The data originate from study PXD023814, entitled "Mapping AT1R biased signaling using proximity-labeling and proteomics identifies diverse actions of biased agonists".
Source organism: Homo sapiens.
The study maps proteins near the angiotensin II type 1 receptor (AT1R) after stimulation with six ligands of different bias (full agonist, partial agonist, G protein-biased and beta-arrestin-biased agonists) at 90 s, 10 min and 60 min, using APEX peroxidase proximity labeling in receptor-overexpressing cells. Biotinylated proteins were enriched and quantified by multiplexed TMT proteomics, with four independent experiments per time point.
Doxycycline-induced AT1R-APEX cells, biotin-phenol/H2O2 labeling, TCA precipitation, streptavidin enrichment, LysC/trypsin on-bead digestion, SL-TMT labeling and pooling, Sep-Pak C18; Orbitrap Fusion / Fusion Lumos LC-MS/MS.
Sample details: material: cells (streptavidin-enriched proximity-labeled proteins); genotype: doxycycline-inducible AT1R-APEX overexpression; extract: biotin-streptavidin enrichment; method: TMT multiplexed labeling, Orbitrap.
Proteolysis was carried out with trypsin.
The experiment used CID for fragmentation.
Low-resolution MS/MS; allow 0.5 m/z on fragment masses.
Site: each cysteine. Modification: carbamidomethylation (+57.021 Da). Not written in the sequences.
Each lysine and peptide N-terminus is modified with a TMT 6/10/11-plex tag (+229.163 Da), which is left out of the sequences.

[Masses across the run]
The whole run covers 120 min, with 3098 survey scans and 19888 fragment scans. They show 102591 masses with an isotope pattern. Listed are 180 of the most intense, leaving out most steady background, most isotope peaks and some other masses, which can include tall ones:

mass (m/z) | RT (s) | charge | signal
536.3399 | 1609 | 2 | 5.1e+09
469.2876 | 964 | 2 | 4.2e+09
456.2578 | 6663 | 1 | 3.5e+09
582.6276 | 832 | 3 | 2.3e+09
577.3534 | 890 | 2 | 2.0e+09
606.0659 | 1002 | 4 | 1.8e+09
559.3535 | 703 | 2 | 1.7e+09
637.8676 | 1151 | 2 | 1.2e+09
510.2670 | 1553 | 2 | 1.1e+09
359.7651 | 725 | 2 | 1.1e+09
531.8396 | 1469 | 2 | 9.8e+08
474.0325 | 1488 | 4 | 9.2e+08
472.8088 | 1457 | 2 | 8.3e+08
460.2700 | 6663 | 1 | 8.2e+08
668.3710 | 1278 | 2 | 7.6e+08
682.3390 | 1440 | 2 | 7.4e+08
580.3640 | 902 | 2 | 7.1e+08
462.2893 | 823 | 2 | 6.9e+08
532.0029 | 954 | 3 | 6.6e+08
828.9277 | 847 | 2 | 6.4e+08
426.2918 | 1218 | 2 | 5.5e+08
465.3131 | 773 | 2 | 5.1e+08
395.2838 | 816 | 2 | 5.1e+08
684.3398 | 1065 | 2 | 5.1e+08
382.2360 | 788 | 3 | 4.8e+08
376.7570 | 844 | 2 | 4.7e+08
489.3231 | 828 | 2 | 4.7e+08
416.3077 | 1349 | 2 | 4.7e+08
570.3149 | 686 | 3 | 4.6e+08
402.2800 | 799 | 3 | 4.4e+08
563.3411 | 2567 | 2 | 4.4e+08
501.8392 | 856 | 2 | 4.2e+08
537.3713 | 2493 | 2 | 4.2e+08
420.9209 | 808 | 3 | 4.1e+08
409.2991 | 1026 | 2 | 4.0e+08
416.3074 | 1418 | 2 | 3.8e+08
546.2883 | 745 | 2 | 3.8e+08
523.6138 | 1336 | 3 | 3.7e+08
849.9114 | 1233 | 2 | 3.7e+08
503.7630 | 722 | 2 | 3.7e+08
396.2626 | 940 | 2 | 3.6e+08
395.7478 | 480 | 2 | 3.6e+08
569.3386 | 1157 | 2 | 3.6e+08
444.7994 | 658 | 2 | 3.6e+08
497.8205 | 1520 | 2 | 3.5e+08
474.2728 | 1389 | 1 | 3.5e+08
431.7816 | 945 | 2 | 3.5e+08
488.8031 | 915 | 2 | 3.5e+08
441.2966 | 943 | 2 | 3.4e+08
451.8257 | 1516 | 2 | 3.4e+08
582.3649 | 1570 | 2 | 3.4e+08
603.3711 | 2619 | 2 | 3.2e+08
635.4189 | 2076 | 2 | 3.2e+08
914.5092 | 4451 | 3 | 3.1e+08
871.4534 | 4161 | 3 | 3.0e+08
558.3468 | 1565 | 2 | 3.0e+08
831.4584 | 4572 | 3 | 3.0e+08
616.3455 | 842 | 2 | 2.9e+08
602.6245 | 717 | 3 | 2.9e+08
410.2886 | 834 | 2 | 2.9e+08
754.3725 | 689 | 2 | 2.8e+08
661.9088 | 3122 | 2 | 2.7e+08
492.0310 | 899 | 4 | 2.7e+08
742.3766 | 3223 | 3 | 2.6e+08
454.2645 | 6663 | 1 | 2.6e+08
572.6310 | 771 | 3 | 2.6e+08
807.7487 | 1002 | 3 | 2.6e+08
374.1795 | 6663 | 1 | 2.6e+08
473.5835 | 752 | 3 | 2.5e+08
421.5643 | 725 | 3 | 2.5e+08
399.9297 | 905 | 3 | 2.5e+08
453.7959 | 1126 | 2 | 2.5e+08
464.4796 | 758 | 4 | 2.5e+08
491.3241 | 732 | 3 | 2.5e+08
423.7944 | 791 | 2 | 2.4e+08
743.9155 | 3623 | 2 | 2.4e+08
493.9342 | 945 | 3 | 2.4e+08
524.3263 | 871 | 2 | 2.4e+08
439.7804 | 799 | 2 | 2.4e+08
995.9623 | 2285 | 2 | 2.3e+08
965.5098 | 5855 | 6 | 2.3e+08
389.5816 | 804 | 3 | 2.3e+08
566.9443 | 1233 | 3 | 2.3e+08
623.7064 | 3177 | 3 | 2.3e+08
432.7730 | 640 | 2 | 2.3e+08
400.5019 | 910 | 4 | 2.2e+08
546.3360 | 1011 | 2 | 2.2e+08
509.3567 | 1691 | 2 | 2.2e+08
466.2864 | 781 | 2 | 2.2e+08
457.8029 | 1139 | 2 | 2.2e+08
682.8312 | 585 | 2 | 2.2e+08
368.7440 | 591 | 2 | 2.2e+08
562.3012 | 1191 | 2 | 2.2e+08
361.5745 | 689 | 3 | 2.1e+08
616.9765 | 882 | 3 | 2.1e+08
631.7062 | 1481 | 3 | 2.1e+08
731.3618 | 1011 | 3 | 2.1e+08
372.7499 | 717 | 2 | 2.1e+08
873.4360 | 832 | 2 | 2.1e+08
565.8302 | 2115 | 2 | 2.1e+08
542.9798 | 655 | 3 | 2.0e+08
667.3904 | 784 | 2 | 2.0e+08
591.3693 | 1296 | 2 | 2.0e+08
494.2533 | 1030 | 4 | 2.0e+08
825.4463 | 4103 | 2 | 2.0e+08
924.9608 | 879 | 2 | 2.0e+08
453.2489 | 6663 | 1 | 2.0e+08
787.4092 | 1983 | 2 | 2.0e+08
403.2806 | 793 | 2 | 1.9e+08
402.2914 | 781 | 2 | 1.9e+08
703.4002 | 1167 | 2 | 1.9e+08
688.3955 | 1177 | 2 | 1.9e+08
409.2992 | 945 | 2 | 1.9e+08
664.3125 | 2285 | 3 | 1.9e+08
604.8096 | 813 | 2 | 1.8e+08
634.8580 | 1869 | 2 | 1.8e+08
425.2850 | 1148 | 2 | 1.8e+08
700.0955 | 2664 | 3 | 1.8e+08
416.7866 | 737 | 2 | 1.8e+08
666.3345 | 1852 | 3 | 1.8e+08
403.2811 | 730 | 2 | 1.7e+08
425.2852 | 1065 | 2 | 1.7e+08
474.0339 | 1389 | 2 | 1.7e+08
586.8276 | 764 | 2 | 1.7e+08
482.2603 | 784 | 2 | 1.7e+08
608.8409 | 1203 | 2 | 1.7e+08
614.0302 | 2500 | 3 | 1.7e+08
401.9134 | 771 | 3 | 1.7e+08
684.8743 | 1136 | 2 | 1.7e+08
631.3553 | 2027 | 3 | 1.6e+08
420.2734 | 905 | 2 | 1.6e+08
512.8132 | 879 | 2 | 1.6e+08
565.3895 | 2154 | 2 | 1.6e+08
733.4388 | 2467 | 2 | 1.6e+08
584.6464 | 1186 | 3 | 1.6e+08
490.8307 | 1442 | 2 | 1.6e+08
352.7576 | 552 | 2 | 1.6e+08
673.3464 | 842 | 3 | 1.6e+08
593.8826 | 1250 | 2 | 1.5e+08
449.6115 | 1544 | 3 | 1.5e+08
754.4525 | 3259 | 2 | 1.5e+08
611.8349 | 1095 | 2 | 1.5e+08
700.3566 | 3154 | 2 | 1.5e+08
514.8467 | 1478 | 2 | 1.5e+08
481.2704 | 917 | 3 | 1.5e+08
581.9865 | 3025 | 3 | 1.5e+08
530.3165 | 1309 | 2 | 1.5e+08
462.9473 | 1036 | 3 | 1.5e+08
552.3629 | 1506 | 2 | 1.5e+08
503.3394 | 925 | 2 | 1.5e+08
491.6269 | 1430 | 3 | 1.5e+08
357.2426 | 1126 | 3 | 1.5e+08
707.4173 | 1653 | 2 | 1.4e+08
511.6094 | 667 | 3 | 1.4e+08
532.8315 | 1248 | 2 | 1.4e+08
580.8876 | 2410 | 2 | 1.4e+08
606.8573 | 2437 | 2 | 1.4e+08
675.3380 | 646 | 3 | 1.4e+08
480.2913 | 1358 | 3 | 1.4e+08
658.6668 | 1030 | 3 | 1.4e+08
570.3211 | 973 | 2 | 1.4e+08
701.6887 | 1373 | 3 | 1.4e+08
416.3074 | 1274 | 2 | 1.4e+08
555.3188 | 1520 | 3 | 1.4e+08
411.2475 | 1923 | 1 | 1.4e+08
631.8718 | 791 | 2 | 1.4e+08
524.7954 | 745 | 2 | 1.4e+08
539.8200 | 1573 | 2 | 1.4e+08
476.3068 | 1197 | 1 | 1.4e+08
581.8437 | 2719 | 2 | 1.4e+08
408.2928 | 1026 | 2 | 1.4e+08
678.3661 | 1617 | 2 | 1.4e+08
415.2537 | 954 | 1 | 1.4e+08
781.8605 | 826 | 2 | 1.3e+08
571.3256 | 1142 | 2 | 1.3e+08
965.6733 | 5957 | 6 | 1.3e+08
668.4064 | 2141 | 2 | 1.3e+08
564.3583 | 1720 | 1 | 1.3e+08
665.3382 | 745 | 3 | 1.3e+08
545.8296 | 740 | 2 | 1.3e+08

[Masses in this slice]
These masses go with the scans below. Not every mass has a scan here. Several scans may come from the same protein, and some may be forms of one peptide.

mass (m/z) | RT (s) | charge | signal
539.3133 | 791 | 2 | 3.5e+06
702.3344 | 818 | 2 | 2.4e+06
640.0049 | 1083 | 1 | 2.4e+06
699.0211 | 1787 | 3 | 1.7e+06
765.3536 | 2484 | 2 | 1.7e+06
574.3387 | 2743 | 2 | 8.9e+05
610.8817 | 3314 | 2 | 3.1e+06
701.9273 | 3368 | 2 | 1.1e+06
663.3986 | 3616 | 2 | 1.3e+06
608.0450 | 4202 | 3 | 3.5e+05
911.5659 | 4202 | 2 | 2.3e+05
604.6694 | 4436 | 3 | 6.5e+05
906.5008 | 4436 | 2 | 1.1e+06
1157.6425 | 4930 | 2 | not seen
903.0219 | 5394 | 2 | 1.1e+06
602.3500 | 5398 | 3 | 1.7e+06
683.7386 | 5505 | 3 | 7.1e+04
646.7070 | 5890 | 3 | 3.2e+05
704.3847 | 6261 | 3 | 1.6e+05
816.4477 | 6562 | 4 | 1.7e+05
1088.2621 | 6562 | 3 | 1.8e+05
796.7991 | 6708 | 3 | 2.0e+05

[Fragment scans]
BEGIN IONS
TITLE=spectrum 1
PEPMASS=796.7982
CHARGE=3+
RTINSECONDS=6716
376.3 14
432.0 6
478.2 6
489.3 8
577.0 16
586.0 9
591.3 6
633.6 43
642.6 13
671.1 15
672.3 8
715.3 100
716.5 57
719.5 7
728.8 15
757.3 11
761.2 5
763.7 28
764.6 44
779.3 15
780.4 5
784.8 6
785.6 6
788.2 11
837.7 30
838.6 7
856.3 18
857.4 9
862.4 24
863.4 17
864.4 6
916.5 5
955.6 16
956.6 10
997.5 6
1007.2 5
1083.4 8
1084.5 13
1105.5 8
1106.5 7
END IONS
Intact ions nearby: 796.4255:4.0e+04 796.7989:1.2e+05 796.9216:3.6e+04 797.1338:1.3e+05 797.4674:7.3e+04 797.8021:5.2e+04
Proposed peptide: TLVDVVVQSLGDAFPELK
Match probability: 0.99
From: Alanine--tRNA ligase, cytoplasmic (AARS1, P49588)
Assigned peaks:
mz,ion
376.3,y1
432.0,y5++
489.3,y2
577.0,b9-H2O++
586.0,b9++
633.6,b10-H2O++
642.6,b10++
671.1,b11++
715.3,y4
719.5,b12-H2O++
728.8,b12++
757.3,b5
763.7,b13++
837.7,b14++
856.3,b6
857.4,b6 M+1
862.4,y5
863.4,y5 M+1
916.5,y6-NH3
955.6,b7
956.6,b7 M+1
1007.2,b17++
1105.5,y8

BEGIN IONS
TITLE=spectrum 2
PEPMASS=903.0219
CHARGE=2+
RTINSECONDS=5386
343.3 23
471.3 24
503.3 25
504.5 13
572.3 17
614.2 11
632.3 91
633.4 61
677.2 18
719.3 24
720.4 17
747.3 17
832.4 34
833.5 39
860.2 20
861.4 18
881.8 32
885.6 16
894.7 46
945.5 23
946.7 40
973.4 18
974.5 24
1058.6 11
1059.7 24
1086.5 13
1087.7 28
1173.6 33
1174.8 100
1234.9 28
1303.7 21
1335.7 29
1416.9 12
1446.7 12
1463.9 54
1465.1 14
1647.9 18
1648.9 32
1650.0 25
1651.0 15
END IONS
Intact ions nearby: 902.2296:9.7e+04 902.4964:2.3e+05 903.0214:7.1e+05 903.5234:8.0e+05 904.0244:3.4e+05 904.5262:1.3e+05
Proposed peptide: IQTFLLLDEISQR
Match probability: 0.99
From: ATP-binding cassette sub-family C member 4 (ABCC4, O15439)
Assigned peaks:
mz,ion
343.3,b1
471.3,b2
503.3,y4
572.3,b3
614.2,y5-H2O
632.3,y5
719.3,b4
747.3,y6
832.4,b5
945.5,b6
973.4,y8
1058.6,b7
1086.5,y9
1173.6,b8

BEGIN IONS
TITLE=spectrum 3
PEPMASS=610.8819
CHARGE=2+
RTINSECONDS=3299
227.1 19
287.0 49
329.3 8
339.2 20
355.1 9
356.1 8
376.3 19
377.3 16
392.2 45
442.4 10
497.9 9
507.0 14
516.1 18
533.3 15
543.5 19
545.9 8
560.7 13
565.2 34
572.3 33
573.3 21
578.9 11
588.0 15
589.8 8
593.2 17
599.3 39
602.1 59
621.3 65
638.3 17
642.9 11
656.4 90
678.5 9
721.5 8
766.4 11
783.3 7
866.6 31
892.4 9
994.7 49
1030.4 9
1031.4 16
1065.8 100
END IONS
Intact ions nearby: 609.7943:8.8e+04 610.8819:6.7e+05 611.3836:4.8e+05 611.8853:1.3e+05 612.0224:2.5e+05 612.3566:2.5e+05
Proposed peptide: VLTLPLQAH
Match probability: 0.99
From: Adiponectin receptor protein 1 (ADIPOR1, Q96A54)
Assigned peaks:
mz,ion
227.1,y2
329.3,b1
355.1,y3
442.4,b2
543.5,b3
565.2,y5
602.1,precursor-H2O++
656.4,b4
678.5,y6
866.6,b6
994.7,b7
1065.8,b8

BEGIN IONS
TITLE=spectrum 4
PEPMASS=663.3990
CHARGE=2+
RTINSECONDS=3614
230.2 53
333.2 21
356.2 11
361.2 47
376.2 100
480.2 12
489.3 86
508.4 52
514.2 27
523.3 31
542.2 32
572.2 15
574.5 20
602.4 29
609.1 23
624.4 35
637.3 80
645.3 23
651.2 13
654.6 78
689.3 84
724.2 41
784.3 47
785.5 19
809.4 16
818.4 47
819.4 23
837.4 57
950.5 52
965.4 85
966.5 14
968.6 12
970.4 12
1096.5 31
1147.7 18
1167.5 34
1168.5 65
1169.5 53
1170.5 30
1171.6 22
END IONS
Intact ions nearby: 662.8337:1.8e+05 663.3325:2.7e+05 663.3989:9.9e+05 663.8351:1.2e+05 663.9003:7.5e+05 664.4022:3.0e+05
Proposed peptide: MFESILK
Match probability: 0.99
From: ATP-binding cassette sub-family C member 4 (ABCC4, O15439)
Assigned peaks:
mz,ion
333.2,a1
361.2,b1
376.2,y1
480.2,a2
489.3,y2
508.4,b2
602.4,y3
637.3,b3
654.6,precursor-H2O++
689.3,y4
724.2,b4
809.4,a5
818.4,y5
837.4,b5
950.5,b6
965.4,y6
966.5,y6 M+1

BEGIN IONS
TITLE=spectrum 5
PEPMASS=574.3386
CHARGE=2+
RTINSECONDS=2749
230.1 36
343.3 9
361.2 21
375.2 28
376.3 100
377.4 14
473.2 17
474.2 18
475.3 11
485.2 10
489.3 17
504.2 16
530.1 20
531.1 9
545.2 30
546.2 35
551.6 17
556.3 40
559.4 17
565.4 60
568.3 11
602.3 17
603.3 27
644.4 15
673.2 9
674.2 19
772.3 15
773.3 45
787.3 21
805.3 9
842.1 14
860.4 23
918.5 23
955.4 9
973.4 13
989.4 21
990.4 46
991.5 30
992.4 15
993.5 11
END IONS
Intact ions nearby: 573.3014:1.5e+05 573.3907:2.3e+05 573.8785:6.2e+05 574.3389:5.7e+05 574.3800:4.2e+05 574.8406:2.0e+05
Proposed peptide: MIGLESLR
Match probability: 0.99
From: Volume-regulated anion channel subunit LRRC8D (LRRC8D, Q7L1W4)
Assigned peaks:
mz,ion
361.2,b1
375.2,y3
474.2,b2
504.2,y4
565.4,precursor-H2O++
644.4,b4
674.2,y6
773.3,b5
787.3,y7
860.4,b6
955.4,b7-H2O
973.4,b7

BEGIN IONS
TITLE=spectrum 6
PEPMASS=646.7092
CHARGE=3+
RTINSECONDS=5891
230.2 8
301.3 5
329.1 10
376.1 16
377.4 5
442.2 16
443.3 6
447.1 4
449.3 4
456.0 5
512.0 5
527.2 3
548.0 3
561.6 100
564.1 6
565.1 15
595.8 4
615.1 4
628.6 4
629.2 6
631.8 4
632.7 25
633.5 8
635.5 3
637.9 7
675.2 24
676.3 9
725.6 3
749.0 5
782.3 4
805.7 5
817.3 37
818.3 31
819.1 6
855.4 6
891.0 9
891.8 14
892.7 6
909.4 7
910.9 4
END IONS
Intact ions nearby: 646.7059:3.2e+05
Proposed peptide: VIPYDVLPDWLK plus a sodium ion in place of a proton (+21.982 Da), site not determined
Match probability: 0.90
From: Adiponectin receptor protein 1 (ADIPOR1, Q96A54)
Assigned peaks:
mz,ion
329.1,b1
376.1,y1
442.2,b2
443.3,b2 M+1
561.6,y7++
632.7,b9++
675.2,y3
676.3,y3 M+1
749.0,y10++
817.3,b5
909.4,y5

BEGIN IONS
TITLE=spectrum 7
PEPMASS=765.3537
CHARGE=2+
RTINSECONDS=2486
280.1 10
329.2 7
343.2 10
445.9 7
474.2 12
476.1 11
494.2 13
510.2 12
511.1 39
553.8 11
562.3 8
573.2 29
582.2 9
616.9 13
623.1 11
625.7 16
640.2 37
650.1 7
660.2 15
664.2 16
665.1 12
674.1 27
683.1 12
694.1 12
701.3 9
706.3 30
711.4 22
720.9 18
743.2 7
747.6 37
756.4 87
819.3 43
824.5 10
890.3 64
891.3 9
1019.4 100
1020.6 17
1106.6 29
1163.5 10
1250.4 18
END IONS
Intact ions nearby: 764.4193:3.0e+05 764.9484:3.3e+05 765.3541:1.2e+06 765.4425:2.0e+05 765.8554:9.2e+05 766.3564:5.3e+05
Proposed peptide: MDTELAESGSNF
Match probability: 0.99
From: ATP-binding cassette sub-family C member 4 (ABCC4, O15439)
Assigned peaks:
mz,ion
280.1,y2
476.1,b2
494.2,y5-NH3
511.1,y5
623.1,y6-NH3
640.2,y6
694.1,y7-NH3
706.3,b4
711.4,y7
756.4,precursor-H2O++
819.3,b5
824.5,y8
890.3,b6
891.3,b6 M+1
1019.4,b7
1106.6,b8
1163.5,b9
1250.4,b10

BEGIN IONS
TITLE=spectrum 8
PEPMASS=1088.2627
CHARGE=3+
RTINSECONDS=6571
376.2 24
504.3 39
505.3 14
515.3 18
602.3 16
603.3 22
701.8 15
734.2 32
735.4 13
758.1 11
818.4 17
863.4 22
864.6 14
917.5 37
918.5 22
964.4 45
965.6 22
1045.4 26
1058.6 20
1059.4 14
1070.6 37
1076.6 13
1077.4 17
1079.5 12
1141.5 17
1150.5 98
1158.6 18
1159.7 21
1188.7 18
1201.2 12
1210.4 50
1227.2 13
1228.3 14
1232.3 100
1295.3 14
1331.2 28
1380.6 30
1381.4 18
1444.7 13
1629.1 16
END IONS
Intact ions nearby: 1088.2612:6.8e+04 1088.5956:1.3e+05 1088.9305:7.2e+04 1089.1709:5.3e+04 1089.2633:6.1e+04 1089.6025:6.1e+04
Proposed peptide: FAGLSLVQLNELLEDEGQLTEMVQK
Match probability: 0.99
From: Vacuolar protein sorting-associated protein 37B (VPS37B, Q9H9H4)
Assigned peaks:
mz,ion
376.2,y1
504.3,y2
505.3,y2 M+1
603.3,y3
734.2,y4
735.4,y4 M+1
758.1,b12++
818.4,b6 or y12++
863.4,y5
864.6,y5 M+1
917.5,b7
918.5,b7 M+1
964.4,y6
965.6,y6 M+1
1150.5,b19++
1158.6,b9
1331.2,b22++
1380.6,b23++
1444.7,b24++

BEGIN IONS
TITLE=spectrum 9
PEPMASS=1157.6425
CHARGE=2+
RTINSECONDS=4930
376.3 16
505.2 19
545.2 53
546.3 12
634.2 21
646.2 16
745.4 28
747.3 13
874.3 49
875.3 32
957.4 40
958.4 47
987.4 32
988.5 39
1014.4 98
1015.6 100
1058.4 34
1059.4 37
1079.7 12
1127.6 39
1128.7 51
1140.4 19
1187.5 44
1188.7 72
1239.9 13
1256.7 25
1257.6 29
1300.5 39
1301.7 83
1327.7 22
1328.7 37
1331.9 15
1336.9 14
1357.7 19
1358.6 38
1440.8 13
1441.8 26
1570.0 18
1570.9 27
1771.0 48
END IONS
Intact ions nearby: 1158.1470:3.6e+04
Proposed peptide: EADTVELAELGPLLEEK
Match probability: 0.99
From: Adiponectin receptor protein 1 (ADIPOR1, Q96A54)
Assigned peaks:
mz,ion
376.3,y1
505.2,y2
545.2,b3
546.3,b3 M+1
634.2,y3
646.2,b4
745.4,b5
747.3,y4
874.3,b6
875.3,b6 M+1
957.4,y6
987.4,b7
1014.4,y7
1058.4,b8
1127.6,y8
1187.5,b9
1256.7,y9
1300.5,b10
1327.7,y10
1357.7,b11
1440.8,y11
1570.0,y12

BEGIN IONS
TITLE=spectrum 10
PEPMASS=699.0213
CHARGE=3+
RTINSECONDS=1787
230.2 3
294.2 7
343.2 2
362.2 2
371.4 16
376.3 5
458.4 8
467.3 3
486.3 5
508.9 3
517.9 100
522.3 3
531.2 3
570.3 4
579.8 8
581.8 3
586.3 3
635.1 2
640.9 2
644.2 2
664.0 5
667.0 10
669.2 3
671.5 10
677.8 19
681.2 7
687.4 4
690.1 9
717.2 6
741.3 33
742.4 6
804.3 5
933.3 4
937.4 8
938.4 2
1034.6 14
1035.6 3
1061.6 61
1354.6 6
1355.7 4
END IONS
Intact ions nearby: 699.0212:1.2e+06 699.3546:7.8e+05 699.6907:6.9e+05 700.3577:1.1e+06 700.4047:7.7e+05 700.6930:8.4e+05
Proposed peptide: DNEESEQPPVPGTPTLR
Match probability: 0.99
From: ATP-binding cassette sub-family C member 4 (ABCC4, O15439)
Assigned peaks:
mz,ion
294.2,y5++
371.4,y7++
486.3,y4
508.9,y10-H2O++
517.9,y10++
579.8,b8++
581.8,y11++
644.2,y6
677.8,b10++
690.1,y13++
717.2,b4
741.3,y7
742.4,y7 M+1
804.3,b5
933.3,b6
937.4,y9
938.4,y9 M+1
1034.6,y10
1035.6,y10 M+1
1061.6,b7
1354.6,b10
1355.7,b10 M+1

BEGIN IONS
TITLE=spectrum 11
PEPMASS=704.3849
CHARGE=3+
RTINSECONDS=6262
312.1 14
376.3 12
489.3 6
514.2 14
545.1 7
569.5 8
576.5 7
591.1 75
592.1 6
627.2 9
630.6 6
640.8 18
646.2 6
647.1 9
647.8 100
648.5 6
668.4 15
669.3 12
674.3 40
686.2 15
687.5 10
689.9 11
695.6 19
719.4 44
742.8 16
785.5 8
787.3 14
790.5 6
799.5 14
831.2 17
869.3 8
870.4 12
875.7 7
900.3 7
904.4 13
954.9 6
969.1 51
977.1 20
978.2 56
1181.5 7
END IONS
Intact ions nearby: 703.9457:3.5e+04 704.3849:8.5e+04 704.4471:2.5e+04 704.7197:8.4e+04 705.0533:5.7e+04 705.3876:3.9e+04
Proposed peptide: MALELLTQEFGIPIER with a sodium ion in place of a proton (+21.982 Da); the site is not settled
Match probability: 0.90
From: Alanine--tRNA ligase, cytoplasmic (AARS1, P49588)
Assigned peaks:
mz,ion
514.2,y4
545.1,b3
627.2,y5
640.8,b9++
646.2,a4
674.3,b4
719.4,y12++
742.8,b11++
787.3,b5
790.5,b12-H2O++
799.5,b12++
831.2,y7 or y14-H2O++
875.7,y15++
900.3,b6
904.4,b14++
969.1,b15++

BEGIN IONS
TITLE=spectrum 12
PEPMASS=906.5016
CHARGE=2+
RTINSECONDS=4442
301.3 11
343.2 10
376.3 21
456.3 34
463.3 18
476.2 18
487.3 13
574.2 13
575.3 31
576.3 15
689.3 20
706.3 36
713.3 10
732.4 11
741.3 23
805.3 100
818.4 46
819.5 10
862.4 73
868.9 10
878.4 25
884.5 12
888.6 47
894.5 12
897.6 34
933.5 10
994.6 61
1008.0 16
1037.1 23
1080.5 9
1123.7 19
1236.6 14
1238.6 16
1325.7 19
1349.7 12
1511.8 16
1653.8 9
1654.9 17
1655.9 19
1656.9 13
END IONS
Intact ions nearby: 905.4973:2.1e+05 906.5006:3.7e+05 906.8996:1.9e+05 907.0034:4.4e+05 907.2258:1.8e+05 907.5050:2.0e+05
Proposed peptide: AWSGTFDELLSK
Match probability: 0.99
From: Cationic amino acid transporter 2 (SLC7A2, P52569)
Assigned peaks:
mz,ion
301.3,b1
376.3,y1
463.3,y2
487.3,b2
576.3,y3
689.3,y4
732.4,b5
818.4,y5
819.5,y5 M+1
897.6,precursor-H2O++
933.5,y6
994.6,b7
1080.5,y7
1236.6,b9
1238.6,y9
1325.7,y10
1349.7,b10
1511.8,y11

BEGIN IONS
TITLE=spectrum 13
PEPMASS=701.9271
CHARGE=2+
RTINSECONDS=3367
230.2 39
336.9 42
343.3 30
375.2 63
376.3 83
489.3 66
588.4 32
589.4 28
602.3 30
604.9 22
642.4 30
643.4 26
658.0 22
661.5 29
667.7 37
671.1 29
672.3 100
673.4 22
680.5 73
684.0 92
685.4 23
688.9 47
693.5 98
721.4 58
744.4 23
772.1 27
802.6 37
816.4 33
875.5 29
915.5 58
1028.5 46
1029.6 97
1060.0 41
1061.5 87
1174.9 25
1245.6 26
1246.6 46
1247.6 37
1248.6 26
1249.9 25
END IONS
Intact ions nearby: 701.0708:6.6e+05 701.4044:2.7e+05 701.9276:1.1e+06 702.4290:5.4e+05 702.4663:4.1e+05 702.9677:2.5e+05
Proposed peptide: ISVLTVADTVR
Match probability: 0.90
From: VWFA and cache domain-containing protein 1 (CACHD1, Q5VU97)
Assigned peaks:
mz,ion
343.3,b1
375.2,y3
642.4,b4
744.4,y7-NH3
1028.5,b8

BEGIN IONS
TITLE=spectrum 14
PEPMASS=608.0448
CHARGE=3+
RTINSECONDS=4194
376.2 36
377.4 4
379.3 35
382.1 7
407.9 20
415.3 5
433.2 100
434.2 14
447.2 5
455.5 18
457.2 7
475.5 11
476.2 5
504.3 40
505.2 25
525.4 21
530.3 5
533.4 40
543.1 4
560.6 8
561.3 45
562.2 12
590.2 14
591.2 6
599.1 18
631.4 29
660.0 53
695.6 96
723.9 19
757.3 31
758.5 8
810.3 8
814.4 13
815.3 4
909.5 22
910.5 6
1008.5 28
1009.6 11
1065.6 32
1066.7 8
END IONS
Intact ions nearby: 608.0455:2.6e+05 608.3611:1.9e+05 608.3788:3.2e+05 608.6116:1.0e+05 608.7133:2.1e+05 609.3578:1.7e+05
Proposed peptide: PGELLAVVGPVGAGK
Match probability: 0.99
From: ATP-binding cassette sub-family C member 4 (ABCC4, O15439)
Assigned peaks:
mz,ion
376.2,y1
377.4,y1 M+1
379.3,y6++
407.9,y7++
433.2,y2
434.2,y2 M+1
455.5,b7++
457.2,y8++
504.3,y3
533.4,b9++
561.3,y4
562.2,y4 M+1
599.1,y11++
631.4,b11++
660.0,b12++
695.6,b13++
723.9,b14++
757.3,y6
758.5,y6 M+1
810.3,b6
814.4,y7
815.3,y7 M+1
909.5,b7
910.5,b7 M+1
1008.5,b8
1009.6,b8 M+1
1065.6,b9
1066.7,b9 M+1

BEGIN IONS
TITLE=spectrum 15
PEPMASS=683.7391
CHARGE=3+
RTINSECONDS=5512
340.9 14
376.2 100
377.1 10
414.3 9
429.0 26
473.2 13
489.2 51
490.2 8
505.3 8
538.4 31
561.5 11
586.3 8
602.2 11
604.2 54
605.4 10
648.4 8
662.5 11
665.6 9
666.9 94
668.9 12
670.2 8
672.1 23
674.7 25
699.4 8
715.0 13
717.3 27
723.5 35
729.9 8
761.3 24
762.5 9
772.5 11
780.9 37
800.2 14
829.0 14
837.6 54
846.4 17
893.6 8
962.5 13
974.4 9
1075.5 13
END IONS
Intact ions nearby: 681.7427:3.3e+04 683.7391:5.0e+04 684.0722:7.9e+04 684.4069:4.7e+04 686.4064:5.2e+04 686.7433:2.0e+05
Proposed peptide: AIFSLSNLQELDLK
Match probability: 0.99
From: Volume-regulated anion channel subunit LRRC8D (LRRC8D, Q7L1W4)
Assigned peaks:
mz,ion
376.2,y1
377.1,y1 M+1
414.3,b2
489.2,y2
490.2,y2 M+1
538.4,b8++
586.3,y3-H2O
602.2,b9++
604.2,y3
605.4,y3 M+1
648.4,b4
666.9,b10++
699.4,y4-H2O
717.3,y4
723.5,b11++
761.3,b5
762.5,b5 M+1
780.9,b12++
837.6,b13++
846.4,y5
962.5,b7
974.4,y6
1075.5,b8

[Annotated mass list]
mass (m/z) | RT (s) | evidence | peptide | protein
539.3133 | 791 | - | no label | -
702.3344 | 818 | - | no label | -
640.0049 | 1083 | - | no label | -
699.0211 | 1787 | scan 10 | DNEESEQPPVPGTPTLR | ABCC4
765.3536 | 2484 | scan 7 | MDTELAESGSNF | ABCC4
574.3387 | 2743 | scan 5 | MIGLESLR | LRRC8D
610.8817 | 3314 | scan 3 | VLTLPLQAH | ADIPOR1
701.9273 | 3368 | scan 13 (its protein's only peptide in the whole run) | ISVLTVADTVR | CACHD1 (rests on one peptide)
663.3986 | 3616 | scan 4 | MFESILK | ABCC4
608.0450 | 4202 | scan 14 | PGELLAVVGPVGAGK | ABCC4
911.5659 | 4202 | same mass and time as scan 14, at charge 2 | PGELLAVVGPVGAGK | ABCC4
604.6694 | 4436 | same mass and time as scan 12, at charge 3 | AWSGTFDELLSK | SLC7A2
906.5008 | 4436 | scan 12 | AWSGTFDELLSK | SLC7A2
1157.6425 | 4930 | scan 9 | EADTVELAELGPLLEEK | ADIPOR1
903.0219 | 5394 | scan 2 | IQTFLLLDEISQR | ABCC4
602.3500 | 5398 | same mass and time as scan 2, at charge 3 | IQTFLLLDEISQR | ABCC4
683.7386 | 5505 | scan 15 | AIFSLSNLQELDLK | LRRC8D
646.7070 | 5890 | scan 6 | VIPYDVLPDWLK plus a sodium ion in place of a proton (+21.982 Da), site not determined | ADIPOR1
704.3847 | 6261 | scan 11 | MALELLTQEFGIPIER and a sodium ion in place of a proton (+21.982 Da), position not fixed by the fragments | AARS1
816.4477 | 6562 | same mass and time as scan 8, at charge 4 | FAGLSLVQLNELLEDEGQLTEMVQK | VPS37B
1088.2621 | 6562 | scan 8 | FAGLSLVQLNELLEDEGQLTEMVQK | VPS37B
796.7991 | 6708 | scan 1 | TLVDVVVQSLGDAFPELK | AARS1

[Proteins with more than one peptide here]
- Scans 1 and 11: 2 peptides of Alanine--tRNA ligase, cytoplasmic (AARS1, P49588). These scans cover residues 117-132 and 348-365 of its 968 residues.
- Scans 2, 4, 7, 10 and 14: 5 peptides of ATP-binding cassette sub-family C member 4 (ABCC4, O15439). These scans cover residues 386-398, 437-451, 634-650, 801-807 and 1166-1177 of its 1325 residues.
- Scans 3, 6 and 9: 3 peptides of Adiponectin receptor protein 1 (ADIPOR1, Q96A54). These scans cover residues 21-37, 66-74 and 94-105 of its 375 residues.
- Scans 5 and 15: 2 peptides of Volume-regulated anion channel subunit LRRC8D (LRRC8D, Q7L1W4). These scans cover residues 578-585 and 653-666 of its 858 residues.